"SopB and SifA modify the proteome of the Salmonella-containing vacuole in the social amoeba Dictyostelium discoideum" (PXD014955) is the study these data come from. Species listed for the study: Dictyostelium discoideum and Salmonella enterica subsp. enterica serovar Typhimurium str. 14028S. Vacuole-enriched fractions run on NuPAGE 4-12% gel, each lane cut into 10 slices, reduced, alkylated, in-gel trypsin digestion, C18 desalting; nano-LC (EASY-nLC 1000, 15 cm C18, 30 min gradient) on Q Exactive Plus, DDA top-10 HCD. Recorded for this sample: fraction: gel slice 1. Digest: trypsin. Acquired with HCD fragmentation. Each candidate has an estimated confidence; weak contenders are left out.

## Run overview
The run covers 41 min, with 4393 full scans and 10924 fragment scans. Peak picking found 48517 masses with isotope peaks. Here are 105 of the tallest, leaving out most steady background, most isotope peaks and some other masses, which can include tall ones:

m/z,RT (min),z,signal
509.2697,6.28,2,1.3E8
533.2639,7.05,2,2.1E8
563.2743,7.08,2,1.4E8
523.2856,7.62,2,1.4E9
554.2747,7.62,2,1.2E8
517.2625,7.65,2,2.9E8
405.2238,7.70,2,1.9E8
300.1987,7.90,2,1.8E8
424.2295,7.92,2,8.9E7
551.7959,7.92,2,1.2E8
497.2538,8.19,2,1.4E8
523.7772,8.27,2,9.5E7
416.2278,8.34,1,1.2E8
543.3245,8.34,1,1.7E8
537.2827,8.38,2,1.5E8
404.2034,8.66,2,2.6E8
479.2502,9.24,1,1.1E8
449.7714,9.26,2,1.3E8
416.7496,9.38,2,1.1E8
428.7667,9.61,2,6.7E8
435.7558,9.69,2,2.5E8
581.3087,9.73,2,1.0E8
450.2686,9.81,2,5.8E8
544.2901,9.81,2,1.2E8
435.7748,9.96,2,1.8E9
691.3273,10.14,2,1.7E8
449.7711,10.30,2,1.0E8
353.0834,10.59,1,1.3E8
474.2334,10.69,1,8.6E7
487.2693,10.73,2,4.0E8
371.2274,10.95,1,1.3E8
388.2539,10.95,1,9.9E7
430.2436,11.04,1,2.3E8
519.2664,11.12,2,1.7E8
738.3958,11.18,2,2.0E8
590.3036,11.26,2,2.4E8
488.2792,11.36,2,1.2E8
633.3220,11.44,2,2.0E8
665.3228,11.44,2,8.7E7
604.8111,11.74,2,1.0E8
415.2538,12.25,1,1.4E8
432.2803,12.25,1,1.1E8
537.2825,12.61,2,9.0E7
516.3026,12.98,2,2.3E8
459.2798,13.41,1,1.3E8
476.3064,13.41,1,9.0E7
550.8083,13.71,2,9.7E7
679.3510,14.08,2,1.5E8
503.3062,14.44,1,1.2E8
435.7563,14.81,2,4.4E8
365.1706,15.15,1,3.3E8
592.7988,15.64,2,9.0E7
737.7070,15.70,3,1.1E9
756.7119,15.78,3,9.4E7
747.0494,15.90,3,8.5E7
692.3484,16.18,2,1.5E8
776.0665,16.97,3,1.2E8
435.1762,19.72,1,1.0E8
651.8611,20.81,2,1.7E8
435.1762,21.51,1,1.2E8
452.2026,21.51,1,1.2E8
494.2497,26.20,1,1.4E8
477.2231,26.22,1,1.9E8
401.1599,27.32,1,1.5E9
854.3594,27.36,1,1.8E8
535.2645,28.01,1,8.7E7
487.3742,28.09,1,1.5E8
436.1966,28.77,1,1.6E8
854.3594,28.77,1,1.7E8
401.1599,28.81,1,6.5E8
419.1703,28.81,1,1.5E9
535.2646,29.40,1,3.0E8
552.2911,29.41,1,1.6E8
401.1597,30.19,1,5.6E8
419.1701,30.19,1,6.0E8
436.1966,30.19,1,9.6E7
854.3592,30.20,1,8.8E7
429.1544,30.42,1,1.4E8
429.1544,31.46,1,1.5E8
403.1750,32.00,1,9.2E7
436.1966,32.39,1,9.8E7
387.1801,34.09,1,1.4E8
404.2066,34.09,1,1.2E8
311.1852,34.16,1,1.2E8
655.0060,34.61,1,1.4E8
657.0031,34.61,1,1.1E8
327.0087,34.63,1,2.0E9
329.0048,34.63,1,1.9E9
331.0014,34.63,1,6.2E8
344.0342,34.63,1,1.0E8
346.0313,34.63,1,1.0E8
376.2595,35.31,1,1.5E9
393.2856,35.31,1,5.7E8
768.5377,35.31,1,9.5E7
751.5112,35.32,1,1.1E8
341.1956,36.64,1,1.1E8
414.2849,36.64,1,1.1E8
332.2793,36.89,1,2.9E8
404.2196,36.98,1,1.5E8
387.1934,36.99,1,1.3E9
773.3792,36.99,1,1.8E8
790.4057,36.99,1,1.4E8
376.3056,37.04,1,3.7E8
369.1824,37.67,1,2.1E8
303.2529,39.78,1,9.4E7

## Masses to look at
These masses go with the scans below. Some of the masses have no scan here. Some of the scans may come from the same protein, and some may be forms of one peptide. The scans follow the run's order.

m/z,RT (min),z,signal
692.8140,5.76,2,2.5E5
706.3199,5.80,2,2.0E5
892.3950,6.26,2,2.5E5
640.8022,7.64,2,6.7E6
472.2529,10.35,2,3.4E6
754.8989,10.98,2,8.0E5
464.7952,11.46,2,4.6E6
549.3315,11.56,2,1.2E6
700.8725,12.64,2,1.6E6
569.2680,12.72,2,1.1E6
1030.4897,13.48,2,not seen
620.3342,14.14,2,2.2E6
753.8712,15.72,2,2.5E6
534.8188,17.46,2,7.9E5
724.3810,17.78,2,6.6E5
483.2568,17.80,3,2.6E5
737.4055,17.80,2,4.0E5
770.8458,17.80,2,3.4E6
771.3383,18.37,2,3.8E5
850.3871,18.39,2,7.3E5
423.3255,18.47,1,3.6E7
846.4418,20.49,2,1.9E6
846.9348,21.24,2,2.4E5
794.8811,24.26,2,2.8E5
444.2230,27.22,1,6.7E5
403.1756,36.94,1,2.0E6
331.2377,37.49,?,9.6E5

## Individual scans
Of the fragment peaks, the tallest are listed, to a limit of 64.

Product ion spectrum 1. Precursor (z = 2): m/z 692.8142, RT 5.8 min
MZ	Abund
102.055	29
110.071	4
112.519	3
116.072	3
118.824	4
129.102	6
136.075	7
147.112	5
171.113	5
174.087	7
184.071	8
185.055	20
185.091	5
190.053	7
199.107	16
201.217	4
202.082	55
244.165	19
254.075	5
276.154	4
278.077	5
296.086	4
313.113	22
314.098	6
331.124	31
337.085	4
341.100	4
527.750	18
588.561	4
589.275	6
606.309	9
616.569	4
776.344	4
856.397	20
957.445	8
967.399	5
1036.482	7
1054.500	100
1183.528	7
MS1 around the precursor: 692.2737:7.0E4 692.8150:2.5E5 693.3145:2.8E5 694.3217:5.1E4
Shortlist: {"NSQ[+0.9840]PTYSTSSSPK": "99%"}
Peaks accounted for: 147.11 y1; 244.17 y2; 606.31 y6; 856.40 y8; 957.45 y9; 1054.50 y10; 527.75 y10^2; 1183.53 y11; 202.08 b2; 331.12 b3; 967.40 b9; 129.10 y1-H2O; 589.28 y6-NH3; 1036.48 y10-H2O; 184.07 b2-H2O; 185.06 b2-NH3; 313.11 b3-H2O; 314.10 b3-NH3; 174.09 a2; 171.11 int(PT-CO); 185.09 int(SP); 199.11 int(PT); 136.08 imm(Y)

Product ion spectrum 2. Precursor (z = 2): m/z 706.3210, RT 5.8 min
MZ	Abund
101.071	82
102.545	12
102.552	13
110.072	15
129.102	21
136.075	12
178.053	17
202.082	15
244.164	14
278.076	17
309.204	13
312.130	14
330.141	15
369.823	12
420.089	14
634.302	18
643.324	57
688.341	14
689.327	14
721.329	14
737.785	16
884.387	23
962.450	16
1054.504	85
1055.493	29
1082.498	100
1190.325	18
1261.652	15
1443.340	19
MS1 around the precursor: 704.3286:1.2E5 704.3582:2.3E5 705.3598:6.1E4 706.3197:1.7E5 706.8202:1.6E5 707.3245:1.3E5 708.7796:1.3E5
Shortlist: {"NSQPTYSTS[+27.9949]SSPK": "25%", "NSQPTYSTSS[+27.9949]SPK": "25%", "NSQPTYSTSSS[+27.9949]PK": "25%", "NSQPTYST[+27.9949]SSSPK": "10%"}
These differ only in where the modification sits.
Peaks accounted for (top candidate): 244.16 y2; 634.30 y6; 721.33 y7; 884.39 y8; 1082.50 y10; 202.08 b2; 330.14 b3; 129.10 y1-H2O; 312.13 b3-H2O; 101.07 imm(Q); 136.08 imm(Y)

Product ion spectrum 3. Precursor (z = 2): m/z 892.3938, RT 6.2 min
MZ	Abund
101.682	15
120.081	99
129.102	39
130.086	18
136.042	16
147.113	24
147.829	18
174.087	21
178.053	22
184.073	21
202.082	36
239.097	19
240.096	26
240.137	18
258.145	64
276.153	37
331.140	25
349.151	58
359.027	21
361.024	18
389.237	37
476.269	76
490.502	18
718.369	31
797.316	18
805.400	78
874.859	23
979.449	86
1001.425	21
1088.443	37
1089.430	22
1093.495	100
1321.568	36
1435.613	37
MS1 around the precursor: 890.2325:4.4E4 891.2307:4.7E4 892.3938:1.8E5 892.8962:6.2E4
Shortlist: {"NSFNNNNSSSNQSLEK": "99%"}
Peaks accounted for: 147.11 y1; 276.15 y2; 389.24 y3; 476.27 y4; 718.37 y6; 805.40 y7; 979.45 y9; 1093.50 y10; 1321.57 y12; 1435.61 y13; 202.08 b2; 349.15 b3; 129.10 y1-H2O; 130.09 y1-NH3; 258.15 y2-H2O; 184.07 b2-H2O; 331.14 b3-H2O; 174.09 a2; 120.08 imm(F)

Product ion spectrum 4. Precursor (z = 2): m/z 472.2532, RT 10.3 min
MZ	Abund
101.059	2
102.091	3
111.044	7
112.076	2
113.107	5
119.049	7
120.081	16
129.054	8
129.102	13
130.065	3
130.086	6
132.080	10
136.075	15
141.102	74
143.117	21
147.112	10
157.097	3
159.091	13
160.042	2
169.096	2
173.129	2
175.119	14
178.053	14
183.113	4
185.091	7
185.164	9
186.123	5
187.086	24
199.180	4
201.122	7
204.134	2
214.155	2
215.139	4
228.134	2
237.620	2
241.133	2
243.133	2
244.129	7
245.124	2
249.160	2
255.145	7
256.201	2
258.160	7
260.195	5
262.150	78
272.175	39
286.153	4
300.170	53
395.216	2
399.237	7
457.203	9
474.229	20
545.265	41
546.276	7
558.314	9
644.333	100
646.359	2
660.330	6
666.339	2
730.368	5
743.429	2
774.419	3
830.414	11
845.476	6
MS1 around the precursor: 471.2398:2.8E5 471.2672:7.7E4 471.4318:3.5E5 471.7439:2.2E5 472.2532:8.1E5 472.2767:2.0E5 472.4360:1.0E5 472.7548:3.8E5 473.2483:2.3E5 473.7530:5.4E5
Shortlist: {"LWVAPDSR": "99%"}
Peaks accounted for: 175.12 y1; 262.15 y2; 474.23 y4; 237.62 y4^2; 545.27 y5; 644.33 y6; 830.41 y7; 300.17 b2; 399.24 b3; 245.12 y2-NH3; 457.20 y4-NH3; 272.18 a2; 141.10 int(AP-CO); 169.10 int(AP); 258.16 int(WV-CO); 286.15 int(WV); 159.09 imm(W)

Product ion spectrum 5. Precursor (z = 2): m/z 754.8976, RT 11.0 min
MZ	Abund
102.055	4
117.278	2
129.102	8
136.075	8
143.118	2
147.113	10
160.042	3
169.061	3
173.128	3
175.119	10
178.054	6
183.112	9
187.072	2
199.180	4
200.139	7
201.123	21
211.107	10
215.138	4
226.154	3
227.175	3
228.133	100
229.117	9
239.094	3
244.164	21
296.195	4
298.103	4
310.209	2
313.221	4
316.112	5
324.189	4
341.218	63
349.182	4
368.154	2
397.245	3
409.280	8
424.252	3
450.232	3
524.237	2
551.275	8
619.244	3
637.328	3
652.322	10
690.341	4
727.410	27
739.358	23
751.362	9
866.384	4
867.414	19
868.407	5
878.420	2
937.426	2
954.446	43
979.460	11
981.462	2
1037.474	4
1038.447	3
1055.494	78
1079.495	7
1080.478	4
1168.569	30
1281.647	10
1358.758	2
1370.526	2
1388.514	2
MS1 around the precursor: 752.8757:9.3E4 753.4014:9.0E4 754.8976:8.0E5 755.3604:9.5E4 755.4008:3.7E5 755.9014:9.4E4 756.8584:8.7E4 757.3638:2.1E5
Shortlist: {"LNLLTSQSTTTSSR": "99%"}
Peaks accounted for: 175.12 y1; 349.18 y3; 450.23 y4; 551.28 y5; 652.32 y6; 739.36 y7; 867.41 y8; 954.45 y9; 1055.49 y10; 1168.57 y11; 228.13 b2; 341.22 b3; 937.43 y9-NH3; 1037.47 y10-H2O; 211.11 b2-NH3; 324.19 b3-NH3; 200.14 a2; 313.22 a3; 199.18 int(LL-CO); 215.14 int(LT); 227.18 int(LL)

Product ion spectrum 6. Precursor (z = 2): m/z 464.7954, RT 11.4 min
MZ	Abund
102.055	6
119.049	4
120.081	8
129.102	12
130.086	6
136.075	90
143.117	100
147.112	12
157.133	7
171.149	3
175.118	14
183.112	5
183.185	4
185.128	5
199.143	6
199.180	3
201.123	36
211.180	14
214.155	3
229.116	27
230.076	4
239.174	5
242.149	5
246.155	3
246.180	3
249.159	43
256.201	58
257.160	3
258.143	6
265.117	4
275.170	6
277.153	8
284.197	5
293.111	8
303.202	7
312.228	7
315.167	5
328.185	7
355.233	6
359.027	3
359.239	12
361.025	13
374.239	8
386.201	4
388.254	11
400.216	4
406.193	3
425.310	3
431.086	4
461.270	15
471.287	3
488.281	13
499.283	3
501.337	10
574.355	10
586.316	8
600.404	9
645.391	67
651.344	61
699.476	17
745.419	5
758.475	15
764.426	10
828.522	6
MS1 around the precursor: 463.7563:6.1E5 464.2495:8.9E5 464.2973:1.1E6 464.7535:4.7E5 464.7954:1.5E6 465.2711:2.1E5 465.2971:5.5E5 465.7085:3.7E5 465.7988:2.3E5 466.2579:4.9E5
Shortlist: {"VEVVILQK picked at isotope +1": "90%"}
Peaks accounted for: 147.11 y1; 275.17 y2; 388.25 y3; 501.34 y4; 600.40 y5; 699.48 y6; 828.52 y7; 229.12 b2; 328.19 b3; 129.10 y1-H2O; 130.09 y1-NH3; 257.16 y2-H2O; 258.14 y2-NH3; 201.12 a2; 102.06 imm(E)

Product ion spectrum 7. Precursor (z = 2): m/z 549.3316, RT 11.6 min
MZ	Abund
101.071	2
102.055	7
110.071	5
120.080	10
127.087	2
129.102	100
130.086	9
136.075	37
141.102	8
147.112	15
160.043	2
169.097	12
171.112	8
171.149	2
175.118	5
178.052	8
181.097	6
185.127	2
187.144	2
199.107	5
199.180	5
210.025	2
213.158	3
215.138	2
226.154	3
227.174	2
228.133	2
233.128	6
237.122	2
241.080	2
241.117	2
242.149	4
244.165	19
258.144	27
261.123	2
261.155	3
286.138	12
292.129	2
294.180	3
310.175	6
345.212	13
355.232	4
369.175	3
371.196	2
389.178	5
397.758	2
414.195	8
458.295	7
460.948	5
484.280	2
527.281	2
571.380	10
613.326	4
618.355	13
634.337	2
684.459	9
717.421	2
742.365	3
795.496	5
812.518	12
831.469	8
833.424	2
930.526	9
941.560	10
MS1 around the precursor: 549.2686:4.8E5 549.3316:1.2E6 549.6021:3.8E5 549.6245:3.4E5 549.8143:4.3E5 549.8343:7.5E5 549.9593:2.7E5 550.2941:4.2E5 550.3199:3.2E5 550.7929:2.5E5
Shortlist: {"[+57.0215]-VEQIIITPK": "85%"}
Peaks accounted for: 147.11 y1; 244.17 y2; 345.21 y3; 458.30 y4; 571.38 y5; 684.46 y6; 812.52 y7; 941.56 y8; 286.14 b2; 414.20 b3; 527.28 b4; 130.09 y1-NH3; 226.15 y2-H2O; 795.50 y7-NH3; 397.76 y7-H2O^2; 129.10 a1; 258.14 a2; 171.11 int(TP-CO); 181.10 int(TP-H2O); 187.14 int(IT-CO); 199.11 int(TP); 199.18 int(II-CO); 215.14 int(IT); 227.17 int(II); 242.15 int(QI); 355.23 int(QII); 101.07 imm(Q); 102.06 imm(E)

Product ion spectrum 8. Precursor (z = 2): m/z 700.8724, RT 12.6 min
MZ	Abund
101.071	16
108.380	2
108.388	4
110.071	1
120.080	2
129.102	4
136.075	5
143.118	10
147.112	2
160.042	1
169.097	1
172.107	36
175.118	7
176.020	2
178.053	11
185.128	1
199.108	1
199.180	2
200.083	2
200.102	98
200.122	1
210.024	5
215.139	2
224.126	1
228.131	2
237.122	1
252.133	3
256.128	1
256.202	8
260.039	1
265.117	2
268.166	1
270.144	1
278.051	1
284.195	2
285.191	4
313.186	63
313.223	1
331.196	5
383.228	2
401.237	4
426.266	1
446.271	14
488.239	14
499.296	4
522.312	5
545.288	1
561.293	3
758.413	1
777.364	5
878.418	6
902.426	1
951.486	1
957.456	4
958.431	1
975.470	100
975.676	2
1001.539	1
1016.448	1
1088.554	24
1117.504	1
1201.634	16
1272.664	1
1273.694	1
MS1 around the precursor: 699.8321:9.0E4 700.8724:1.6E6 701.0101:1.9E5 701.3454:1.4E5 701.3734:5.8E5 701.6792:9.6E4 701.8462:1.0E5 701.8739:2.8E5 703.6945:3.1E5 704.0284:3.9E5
Shortlist: {"[+57.0215]-AAILPTSEDSLAR": "85%"}
Peaks accounted for: 175.12 y1; 446.27 y4; 561.29 y5; 777.36 y7; 878.42 y8; 975.47 y9; 488.24 y9^2; 1088.55 y10; 1201.63 y11; 1272.66 y12; 200.10 b2; 313.19 b3; 426.27 b4; 957.46 y9-H2O; 101.07 a1; 172.11 a2; 285.19 a3; 185.13 int(AI); 199.11 int(PT)

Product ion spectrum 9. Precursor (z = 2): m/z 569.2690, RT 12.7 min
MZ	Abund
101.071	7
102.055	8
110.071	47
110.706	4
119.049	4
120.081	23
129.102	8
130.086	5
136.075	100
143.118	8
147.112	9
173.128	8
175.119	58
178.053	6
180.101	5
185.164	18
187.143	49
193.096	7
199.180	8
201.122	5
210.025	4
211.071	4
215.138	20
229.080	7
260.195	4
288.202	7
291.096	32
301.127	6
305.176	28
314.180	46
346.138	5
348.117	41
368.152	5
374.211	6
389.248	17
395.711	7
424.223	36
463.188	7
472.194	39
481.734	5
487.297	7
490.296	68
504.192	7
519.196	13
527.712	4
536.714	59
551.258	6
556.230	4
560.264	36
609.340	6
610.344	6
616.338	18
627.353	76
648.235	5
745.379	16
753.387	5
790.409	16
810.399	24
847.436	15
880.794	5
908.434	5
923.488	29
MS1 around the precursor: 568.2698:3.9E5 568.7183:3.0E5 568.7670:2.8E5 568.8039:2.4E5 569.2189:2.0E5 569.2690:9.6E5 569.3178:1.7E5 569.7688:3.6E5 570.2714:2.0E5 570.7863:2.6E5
Shortlist: {"[+27.9949]-FDGYHTTLR": "90%"}
Peaks accounted for: 175.12 y1; 288.20 y2; 389.25 y3; 490.30 y4; 627.35 y5; 314.18 y5^2; 790.41 y6; 395.71 y6^2; 847.44 y7; 424.22 y7^2; 481.73 y8^2; 291.10 b2; 348.12 b3; 648.24 b5; 609.34 y5-H2O; 305.18 y5-H2O^2; 560.26 prec-H2O^2; 187.14 int(TL-CO); 215.14 int(TL); 301.13 int(YH); 110.07 imm(H); 120.08 imm(F); 136.08 imm(Y)

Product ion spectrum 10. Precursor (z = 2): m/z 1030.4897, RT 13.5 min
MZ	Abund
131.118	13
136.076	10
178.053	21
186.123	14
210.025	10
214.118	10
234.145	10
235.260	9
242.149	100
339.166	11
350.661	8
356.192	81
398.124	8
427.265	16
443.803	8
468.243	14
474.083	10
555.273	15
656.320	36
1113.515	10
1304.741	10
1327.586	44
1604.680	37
Shortlist: {"LQNVGGYSQNNDITSSFSK picked at isotope +1": "90%"}
Peaks accounted for: 234.15 y2; 468.24 y4; 555.27 y5; 656.32 y6; 1327.59 y12; 242.15 b2; 356.19 b3; 339.17 b3-NH3; 186.12 int(NV-CO); 214.12 int(NV); 136.08 imm(Y)

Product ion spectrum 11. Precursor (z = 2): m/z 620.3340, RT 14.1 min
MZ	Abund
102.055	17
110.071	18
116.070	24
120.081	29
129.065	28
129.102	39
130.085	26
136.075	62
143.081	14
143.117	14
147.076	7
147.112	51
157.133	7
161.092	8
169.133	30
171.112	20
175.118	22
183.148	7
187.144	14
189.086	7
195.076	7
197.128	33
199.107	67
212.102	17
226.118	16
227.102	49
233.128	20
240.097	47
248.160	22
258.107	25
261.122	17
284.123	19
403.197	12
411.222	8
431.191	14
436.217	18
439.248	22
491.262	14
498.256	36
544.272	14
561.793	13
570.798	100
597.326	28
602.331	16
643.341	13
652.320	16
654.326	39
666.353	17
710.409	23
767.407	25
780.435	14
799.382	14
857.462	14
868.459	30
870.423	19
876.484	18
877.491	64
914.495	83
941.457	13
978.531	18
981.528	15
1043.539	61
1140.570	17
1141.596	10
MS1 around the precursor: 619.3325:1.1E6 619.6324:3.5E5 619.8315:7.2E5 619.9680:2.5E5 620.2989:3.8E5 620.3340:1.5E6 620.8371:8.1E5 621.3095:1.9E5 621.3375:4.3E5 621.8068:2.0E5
Shortlist: {"VPEGFIVSYTK": "99%"}
Peaks accounted for: 147.11 y1; 248.16 y2; 411.22 y3; 498.26 y4; 597.33 y5; 710.41 y6; 914.50 y8; 1043.54 y9; 570.80 y10^2; 197.13 b2; 643.34 b6; 129.10 y1-H2O; 130.09 y1-NH3; 561.79 y10-H2O^2; 169.13 a2; 284.12 int(PEG); 431.19 int(PEGF); 544.27 int(PEGFI); 102.06 imm(E); 120.08 imm(F); 136.08 imm(Y)

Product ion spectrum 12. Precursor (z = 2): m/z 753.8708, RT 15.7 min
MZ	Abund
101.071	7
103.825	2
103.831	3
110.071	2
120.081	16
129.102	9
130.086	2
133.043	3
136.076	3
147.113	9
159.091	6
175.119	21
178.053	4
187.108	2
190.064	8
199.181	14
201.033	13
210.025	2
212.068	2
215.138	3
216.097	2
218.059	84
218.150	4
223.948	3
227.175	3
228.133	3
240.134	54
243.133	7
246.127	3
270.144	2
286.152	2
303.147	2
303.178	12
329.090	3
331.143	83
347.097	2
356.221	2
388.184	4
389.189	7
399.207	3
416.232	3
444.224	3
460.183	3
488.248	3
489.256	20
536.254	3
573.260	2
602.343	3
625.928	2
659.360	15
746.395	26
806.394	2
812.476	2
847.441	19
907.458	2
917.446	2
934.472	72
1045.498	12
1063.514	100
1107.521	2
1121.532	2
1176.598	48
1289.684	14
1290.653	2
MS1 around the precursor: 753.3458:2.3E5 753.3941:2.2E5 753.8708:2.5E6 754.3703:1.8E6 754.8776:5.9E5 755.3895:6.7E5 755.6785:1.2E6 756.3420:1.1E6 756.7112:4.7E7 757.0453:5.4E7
Shortlist: {"GC[+57.0215]LIESTSGLWQR": "99%"}
Peaks accounted for: 175.12 y1; 303.18 y2; 489.26 y3; 602.34 y4; 659.36 y5; 746.40 y6; 847.44 y7; 934.47 y8; 1063.51 y9; 1176.60 y10; 1289.68 y11; 218.06 b2; 331.14 b3; 444.22 b4; 286.15 y2-NH3; 917.45 y8-NH3; 1045.50 y9-H2O; 190.06 a2; 303.15 a3; 416.23 a4; 199.18 int(LI-CO); 215.14 int(IE-CO); 227.18 int(LI); 243.13 int(IE); 101.07 imm(Q); 133.04 imm(C(cam)); 159.09 imm(W)

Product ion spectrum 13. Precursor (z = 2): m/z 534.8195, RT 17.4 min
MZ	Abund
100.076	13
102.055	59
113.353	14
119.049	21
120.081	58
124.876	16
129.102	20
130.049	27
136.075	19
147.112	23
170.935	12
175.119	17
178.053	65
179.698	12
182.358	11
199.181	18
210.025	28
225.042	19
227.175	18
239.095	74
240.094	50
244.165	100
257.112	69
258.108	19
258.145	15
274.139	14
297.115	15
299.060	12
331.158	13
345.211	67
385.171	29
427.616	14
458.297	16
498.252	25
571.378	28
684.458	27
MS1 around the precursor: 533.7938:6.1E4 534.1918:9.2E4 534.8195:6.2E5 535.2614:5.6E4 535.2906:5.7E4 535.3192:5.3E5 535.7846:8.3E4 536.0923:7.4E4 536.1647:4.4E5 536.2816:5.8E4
Against scan 7, the neutral mass is about 29.02 Da lighter. Shared peaks include that scan's y1, y2, y3, y4, y5 and y6. Shifted by that mass: scan 7's b2 to 257.11, b3 to 385.17, b4 to 498.25.
Shortlist: {"[+27.9949]-VEQIIITPK": "90%"}
Peaks accounted for: 147.11 y1; 244.17 y2; 345.21 y3; 458.30 y4; 571.38 y5; 684.46 y6; 257.11 b2; 385.17 b3; 498.25 b4; 129.10 y1-H2O; 100.08 a1; 102.06 imm(E)

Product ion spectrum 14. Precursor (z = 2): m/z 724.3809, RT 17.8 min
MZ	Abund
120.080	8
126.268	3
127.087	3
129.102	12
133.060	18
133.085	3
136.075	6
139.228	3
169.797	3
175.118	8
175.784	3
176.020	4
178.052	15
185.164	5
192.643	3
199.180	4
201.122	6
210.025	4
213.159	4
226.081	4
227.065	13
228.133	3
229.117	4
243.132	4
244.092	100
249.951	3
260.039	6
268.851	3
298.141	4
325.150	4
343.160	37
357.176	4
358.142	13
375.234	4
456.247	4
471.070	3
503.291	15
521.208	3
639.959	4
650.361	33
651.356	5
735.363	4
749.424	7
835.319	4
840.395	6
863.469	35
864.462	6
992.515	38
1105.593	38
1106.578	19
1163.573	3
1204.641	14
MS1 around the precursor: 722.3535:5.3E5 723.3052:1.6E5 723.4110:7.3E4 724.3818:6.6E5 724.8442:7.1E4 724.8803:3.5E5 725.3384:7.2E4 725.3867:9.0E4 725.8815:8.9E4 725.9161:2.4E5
Shortlist: {"DQVLENVFGATVR": "99%"}
Peaks accounted for: 175.12 y1; 375.23 y3; 503.29 y5; 650.36 y6; 749.42 y7; 863.47 y8; 992.52 y9; 1105.59 y10; 244.09 b2; 343.16 b3; 456.25 b4; 226.08 b2-H2O; 227.07 b2-NH3; 325.15 b3-H2O; 185.16 int(VL-CO); 201.12 int(TV); 213.16 int(VL); 228.13 int(QV); 243.13 int(LE); 357.18 int(LEN); 120.08 imm(F)

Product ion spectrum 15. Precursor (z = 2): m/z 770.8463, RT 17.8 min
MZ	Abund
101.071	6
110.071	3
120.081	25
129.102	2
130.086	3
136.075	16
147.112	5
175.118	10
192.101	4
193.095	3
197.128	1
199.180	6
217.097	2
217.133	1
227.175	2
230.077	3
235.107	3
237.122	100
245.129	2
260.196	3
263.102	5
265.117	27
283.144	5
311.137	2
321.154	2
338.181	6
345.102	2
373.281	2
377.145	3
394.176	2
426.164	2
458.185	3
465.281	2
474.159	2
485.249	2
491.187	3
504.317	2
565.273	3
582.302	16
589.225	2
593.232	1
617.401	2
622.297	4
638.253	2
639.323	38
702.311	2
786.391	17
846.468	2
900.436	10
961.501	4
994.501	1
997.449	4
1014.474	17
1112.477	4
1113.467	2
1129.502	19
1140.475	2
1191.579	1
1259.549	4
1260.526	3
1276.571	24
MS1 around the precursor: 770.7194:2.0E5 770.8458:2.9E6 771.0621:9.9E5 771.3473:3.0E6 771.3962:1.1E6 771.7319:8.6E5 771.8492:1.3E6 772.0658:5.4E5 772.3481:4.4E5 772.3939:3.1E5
Shortlist: {"TYFDNNFGPFYR": "99%"}
Peaks accounted for: 175.12 y1; 338.18 y2; 485.25 y3; 582.30 y4; 639.32 y5; 786.39 y6; 900.44 y7; 1014.47 y8; 1129.50 y9; 1276.57 y10; 265.12 b2; 321.15 y2-NH3; 565.27 y4-NH3; 622.30 y5-NH3; 997.45 y8-NH3; 1112.48 y9-NH3; 1259.55 y10-NH3; 394.18 b3-H2O; 237.12 a2; 217.13 int(PF-CO); 230.08 int(DN); 235.11 int(FD-CO); 245.13 int(PF); 263.10 int(FD); 283.14 int(YF-CO); 311.14 int(YF); 377.15 int(FDN); 426.16 int(YFD); 491.19 int(FDNN); 120.08 imm(F); 136.08 imm(Y)

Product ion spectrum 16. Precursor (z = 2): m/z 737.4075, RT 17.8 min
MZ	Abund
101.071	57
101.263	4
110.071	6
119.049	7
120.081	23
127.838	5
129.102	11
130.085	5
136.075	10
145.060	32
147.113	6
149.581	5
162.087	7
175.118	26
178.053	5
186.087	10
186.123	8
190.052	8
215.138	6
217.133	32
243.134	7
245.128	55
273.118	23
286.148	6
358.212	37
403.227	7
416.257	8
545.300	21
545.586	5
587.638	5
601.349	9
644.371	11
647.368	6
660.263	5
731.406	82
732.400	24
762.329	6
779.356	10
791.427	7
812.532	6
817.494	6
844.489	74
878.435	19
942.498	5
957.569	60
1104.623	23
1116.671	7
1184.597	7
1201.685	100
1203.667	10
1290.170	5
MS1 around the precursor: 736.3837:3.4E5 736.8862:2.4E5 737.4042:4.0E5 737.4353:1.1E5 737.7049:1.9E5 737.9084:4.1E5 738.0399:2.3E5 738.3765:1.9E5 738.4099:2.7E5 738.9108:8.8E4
Shortlist: {"SGQPFLLSVELQR": "99%"}
Peaks accounted for: 175.12 y1; 416.26 y3; 545.30 y4; 644.37 y5; 731.41 y6; 844.49 y7; 957.57 y8; 1104.62 y9; 1201.69 y10; 601.35 y10^2; 145.06 b2; 273.12 b3; 286.15 y2-NH3; 245.13 a3; 186.09 int(GQ); 215.14 int(EL-CO); 243.13 int(EL); 358.21 int(PFL); 101.07 imm(Q); 120.08 imm(F)

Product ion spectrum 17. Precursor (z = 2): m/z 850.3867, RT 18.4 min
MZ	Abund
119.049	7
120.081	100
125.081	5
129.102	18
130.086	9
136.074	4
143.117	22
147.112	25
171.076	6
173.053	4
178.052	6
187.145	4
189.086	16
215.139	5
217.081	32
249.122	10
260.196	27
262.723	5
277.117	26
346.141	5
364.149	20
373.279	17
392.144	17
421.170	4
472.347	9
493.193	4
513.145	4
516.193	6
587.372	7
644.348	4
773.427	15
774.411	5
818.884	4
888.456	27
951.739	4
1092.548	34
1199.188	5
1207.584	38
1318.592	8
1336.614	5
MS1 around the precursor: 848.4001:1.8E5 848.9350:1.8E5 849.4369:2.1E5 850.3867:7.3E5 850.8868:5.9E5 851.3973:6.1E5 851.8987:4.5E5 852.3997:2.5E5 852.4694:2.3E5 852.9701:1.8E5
Shortlist: {"TDFEDGFDADDVIIK": "99%"}
Peaks accounted for: 147.11 y1; 260.20 y2; 373.28 y3; 472.35 y4; 587.37 y5; 773.43 y7; 888.46 y8; 1092.55 y10; 1207.58 y11; 1336.61 y12; 217.08 b2; 364.15 b3; 493.19 b4; 129.10 y1-H2O; 130.09 y1-NH3; 1318.59 y12-H2O; 346.14 b3-H2O; 189.09 a2; 173.05 int(DG); 249.12 int(FE-CO); 277.12 int(FE); 392.14 int(DFE); 120.08 imm(F)

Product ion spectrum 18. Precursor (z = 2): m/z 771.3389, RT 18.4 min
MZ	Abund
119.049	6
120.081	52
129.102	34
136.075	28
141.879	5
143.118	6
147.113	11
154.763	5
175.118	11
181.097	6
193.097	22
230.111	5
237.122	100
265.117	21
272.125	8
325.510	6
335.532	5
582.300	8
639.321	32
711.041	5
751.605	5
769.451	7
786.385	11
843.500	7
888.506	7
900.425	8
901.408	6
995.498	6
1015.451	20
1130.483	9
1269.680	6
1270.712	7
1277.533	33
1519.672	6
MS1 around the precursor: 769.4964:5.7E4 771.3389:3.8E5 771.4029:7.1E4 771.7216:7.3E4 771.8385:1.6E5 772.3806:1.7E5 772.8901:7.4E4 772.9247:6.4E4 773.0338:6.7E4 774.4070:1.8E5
Against scan 15, the neutral mass is about 0.99 Da heavier. Shared peaks include that scan's b2, y1, y4, y5, y6 and y7. Shifted by that mass: scan 15's y8 to 1015.45, y9 to 1130.48, y10 to 1277.53.
Shortlist: {"TYFDN[+0.9840]NFGPFYR": "60%", "TYFDNN[+0.9840]FGPFYR": "35%"}
These differ only in where the modification sits.
Peaks accounted for (top candidate): 175.12 y1; 582.30 y4; 639.32 y5; 786.39 y6; 900.43 y7; 1015.45 y8; 1130.48 y9; 1277.53 y10; 265.12 b2; 237.12 a2; 120.08 imm(F); 136.08 imm(Y)

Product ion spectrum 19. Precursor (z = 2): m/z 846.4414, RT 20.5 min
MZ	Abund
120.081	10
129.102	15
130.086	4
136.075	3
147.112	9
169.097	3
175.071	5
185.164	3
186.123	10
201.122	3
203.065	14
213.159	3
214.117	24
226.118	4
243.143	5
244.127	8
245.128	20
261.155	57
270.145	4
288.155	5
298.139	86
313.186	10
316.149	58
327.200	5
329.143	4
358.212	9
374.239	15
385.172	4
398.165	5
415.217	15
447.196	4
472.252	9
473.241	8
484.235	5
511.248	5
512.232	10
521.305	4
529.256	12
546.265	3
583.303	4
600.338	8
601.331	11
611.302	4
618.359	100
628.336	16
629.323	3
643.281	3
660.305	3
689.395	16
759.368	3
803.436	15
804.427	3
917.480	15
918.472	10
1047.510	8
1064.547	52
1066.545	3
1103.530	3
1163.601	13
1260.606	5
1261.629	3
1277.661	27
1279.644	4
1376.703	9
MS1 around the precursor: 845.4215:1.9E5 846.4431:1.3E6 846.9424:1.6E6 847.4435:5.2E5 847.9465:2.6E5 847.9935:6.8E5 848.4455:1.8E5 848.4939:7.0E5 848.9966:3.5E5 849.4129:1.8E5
Shortlist: {"DSIVNVFNNAPFINK": "99%"}
Peaks accounted for: 147.11 y1; 261.16 y2; 374.24 y3; 521.31 y4; 618.36 y5; 689.40 y6; 803.44 y7; 917.48 y8; 1064.55 y9; 1277.66 y11; 203.07 b2; 316.15 b3; 415.22 b4; 529.26 b5; 129.10 y1-H2O; 130.09 y1-NH3; 243.14 y2-H2O; 244.13 y2-NH3; 601.33 y5-NH3; 298.14 b3-H2O; 511.25 b5-H2O; 512.23 b5-NH3; 611.30 b6-NH3; 175.07 a2; 288.16 a3; 169.10 int(AP); 185.16 int(IV-CO); 186.12 int(VN-CO); 201.12 int(SI); 213.16 int(IV); 214.12 int(VN); 245.13 int(PF); 313.19 int(VNV); 327.20 int(IVN); 358.21 int(PFI); 447.20 int(FNNA); 472.25 int(PFIN); 120.08 imm(F)

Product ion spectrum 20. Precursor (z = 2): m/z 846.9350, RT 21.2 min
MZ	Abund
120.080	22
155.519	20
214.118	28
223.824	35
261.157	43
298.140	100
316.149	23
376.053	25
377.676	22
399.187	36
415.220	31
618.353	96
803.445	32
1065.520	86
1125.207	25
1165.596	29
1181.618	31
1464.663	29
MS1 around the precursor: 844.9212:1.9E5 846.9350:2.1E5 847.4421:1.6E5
Compared with scan 19, this peptide measures about 0.99 Da heavier. The peaks in common include that scan's b3, b4, y2, y5 and y7. Moved by the same mass: that scan's y9 to 1065.52.
Shortlist: {"DSIVNVFN[+0.9840]NAPFINK": "50%", "DSIVN[+0.9840]VFNNAPFINK": "30%"}
Peaks accounted for (top candidate): 261.16 y2; 618.35 y5; 803.45 y7; 1065.52 y9; 316.15 b3; 415.22 b4; 298.14 b3-H2O; 214.12 int(VN); 120.08 imm(F)

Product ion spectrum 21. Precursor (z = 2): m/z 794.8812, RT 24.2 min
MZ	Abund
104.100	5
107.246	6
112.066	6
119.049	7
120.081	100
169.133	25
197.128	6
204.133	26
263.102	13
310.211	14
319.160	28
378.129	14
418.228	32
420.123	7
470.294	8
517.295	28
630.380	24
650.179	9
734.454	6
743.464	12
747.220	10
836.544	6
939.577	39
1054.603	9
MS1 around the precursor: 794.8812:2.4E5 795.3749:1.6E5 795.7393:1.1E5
Shortlist: {"C[+39.9949]EFDDPVILVVDGK": "70%"}
Peaks accounted for: 204.13 y2; 319.16 y3; 418.23 y4; 517.30 y5; 630.38 y6; 743.46 y7; 939.58 y9; 470.29 y9^2; 1054.60 y10; 420.12 b3; 650.18 b5; 747.22 b6; 169.13 int(PV-CO); 197.13 int(PV); 263.10 int(FD); 310.21 int(PVI); 378.13 int(FDD); 120.08 imm(F)

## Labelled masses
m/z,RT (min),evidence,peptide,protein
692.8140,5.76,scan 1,NSQ[+0.9840]PTYSTSSSPK,npcA
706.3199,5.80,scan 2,NSQPTYSTS[+27.9949]SSPK (site uncertain),npcA
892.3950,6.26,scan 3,NSFNNNNSSSNQSLEK,DUF590 family protein (Q54BH1)
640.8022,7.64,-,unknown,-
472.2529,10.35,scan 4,LWVAPDSR,npcA
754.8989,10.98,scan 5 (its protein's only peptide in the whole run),LNLLTSQSTTTSSR,Uncharacterized protein (Q55BS3) (rests on one peptide)
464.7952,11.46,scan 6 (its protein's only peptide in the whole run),VEVVILQK picked at isotope +1,Uncharacterized protein (Q55BS3) (rests on one peptide)
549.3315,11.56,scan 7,[+57.0215]-VEQIIITPK,npcA
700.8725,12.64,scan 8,[+57.0215]-AAILPTSEDSLAR,npcA
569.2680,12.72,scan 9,[+27.9949]-FDGYHTTLR,npcA
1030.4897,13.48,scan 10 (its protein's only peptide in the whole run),LQNVGGYSQNNDITSSFSK picked at isotope +1,Uncharacterized protein (Q55BS3) (rests on one peptide)
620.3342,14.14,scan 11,VPEGFIVSYTK,DUF590 family protein (Q54BH1)
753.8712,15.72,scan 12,GC[+57.0215]LIESTSGLWQR,npcA
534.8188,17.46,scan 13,[+27.9949]-VEQIIITPK,npcA
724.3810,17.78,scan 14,DQVLENVFGATVR,DUF590 family protein (Q54BH1)
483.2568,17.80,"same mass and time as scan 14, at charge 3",DQVLENVFGATVR,DUF590 family protein (Q54BH1)
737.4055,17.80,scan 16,SGQPFLLSVELQR,DUF590 family protein (Q54BH1)
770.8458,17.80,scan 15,TYFDNNFGPFYR,npcA
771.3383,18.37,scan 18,TYFDN[+0.9840]NFGPFYR (site uncertain),npcA
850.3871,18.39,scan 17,TDFEDGFDADDVIIK,DUF590 family protein (Q54BH1)
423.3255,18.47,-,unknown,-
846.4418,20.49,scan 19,DSIVNVFNNAPFINK,npcA
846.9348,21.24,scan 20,DSIVNVFN[+0.9840]NAPFINK (uncertain),"npcA, if the peptide is right"
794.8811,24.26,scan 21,C[+39.9949]EFDDPVILVVDGK (uncertain),"hspA, if the peptide is right"
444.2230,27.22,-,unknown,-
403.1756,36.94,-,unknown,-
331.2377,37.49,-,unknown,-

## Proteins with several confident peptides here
- Scans 1, 2, 4, 7, 8, 9, 12, 13, 15, 18 and 19: 8 peptides of NPC1 protein (npcA, Q9TVK6). These scans cover residues 453-460, 466-486, 535-547, 770-782, 891-903, 1008-1022 and 1115-1123 of its 1342 residues. Scan 20 may belong here too.
- Scans 3, 11, 14, 16 and 17: 5 peptides of DUF590 family protein (DDB_G0293626, Q54BH1). These scans cover residues 75-90, 121-133, 139-162 and 293-307 of its 609 residues.
- Scans 5, 6 and 10: 3 peptides of Uncharacterized protein (DDB_G0270390, Q55BS3). These scans cover residues 201-214, 557-564 and 633-651 of its 746 residues.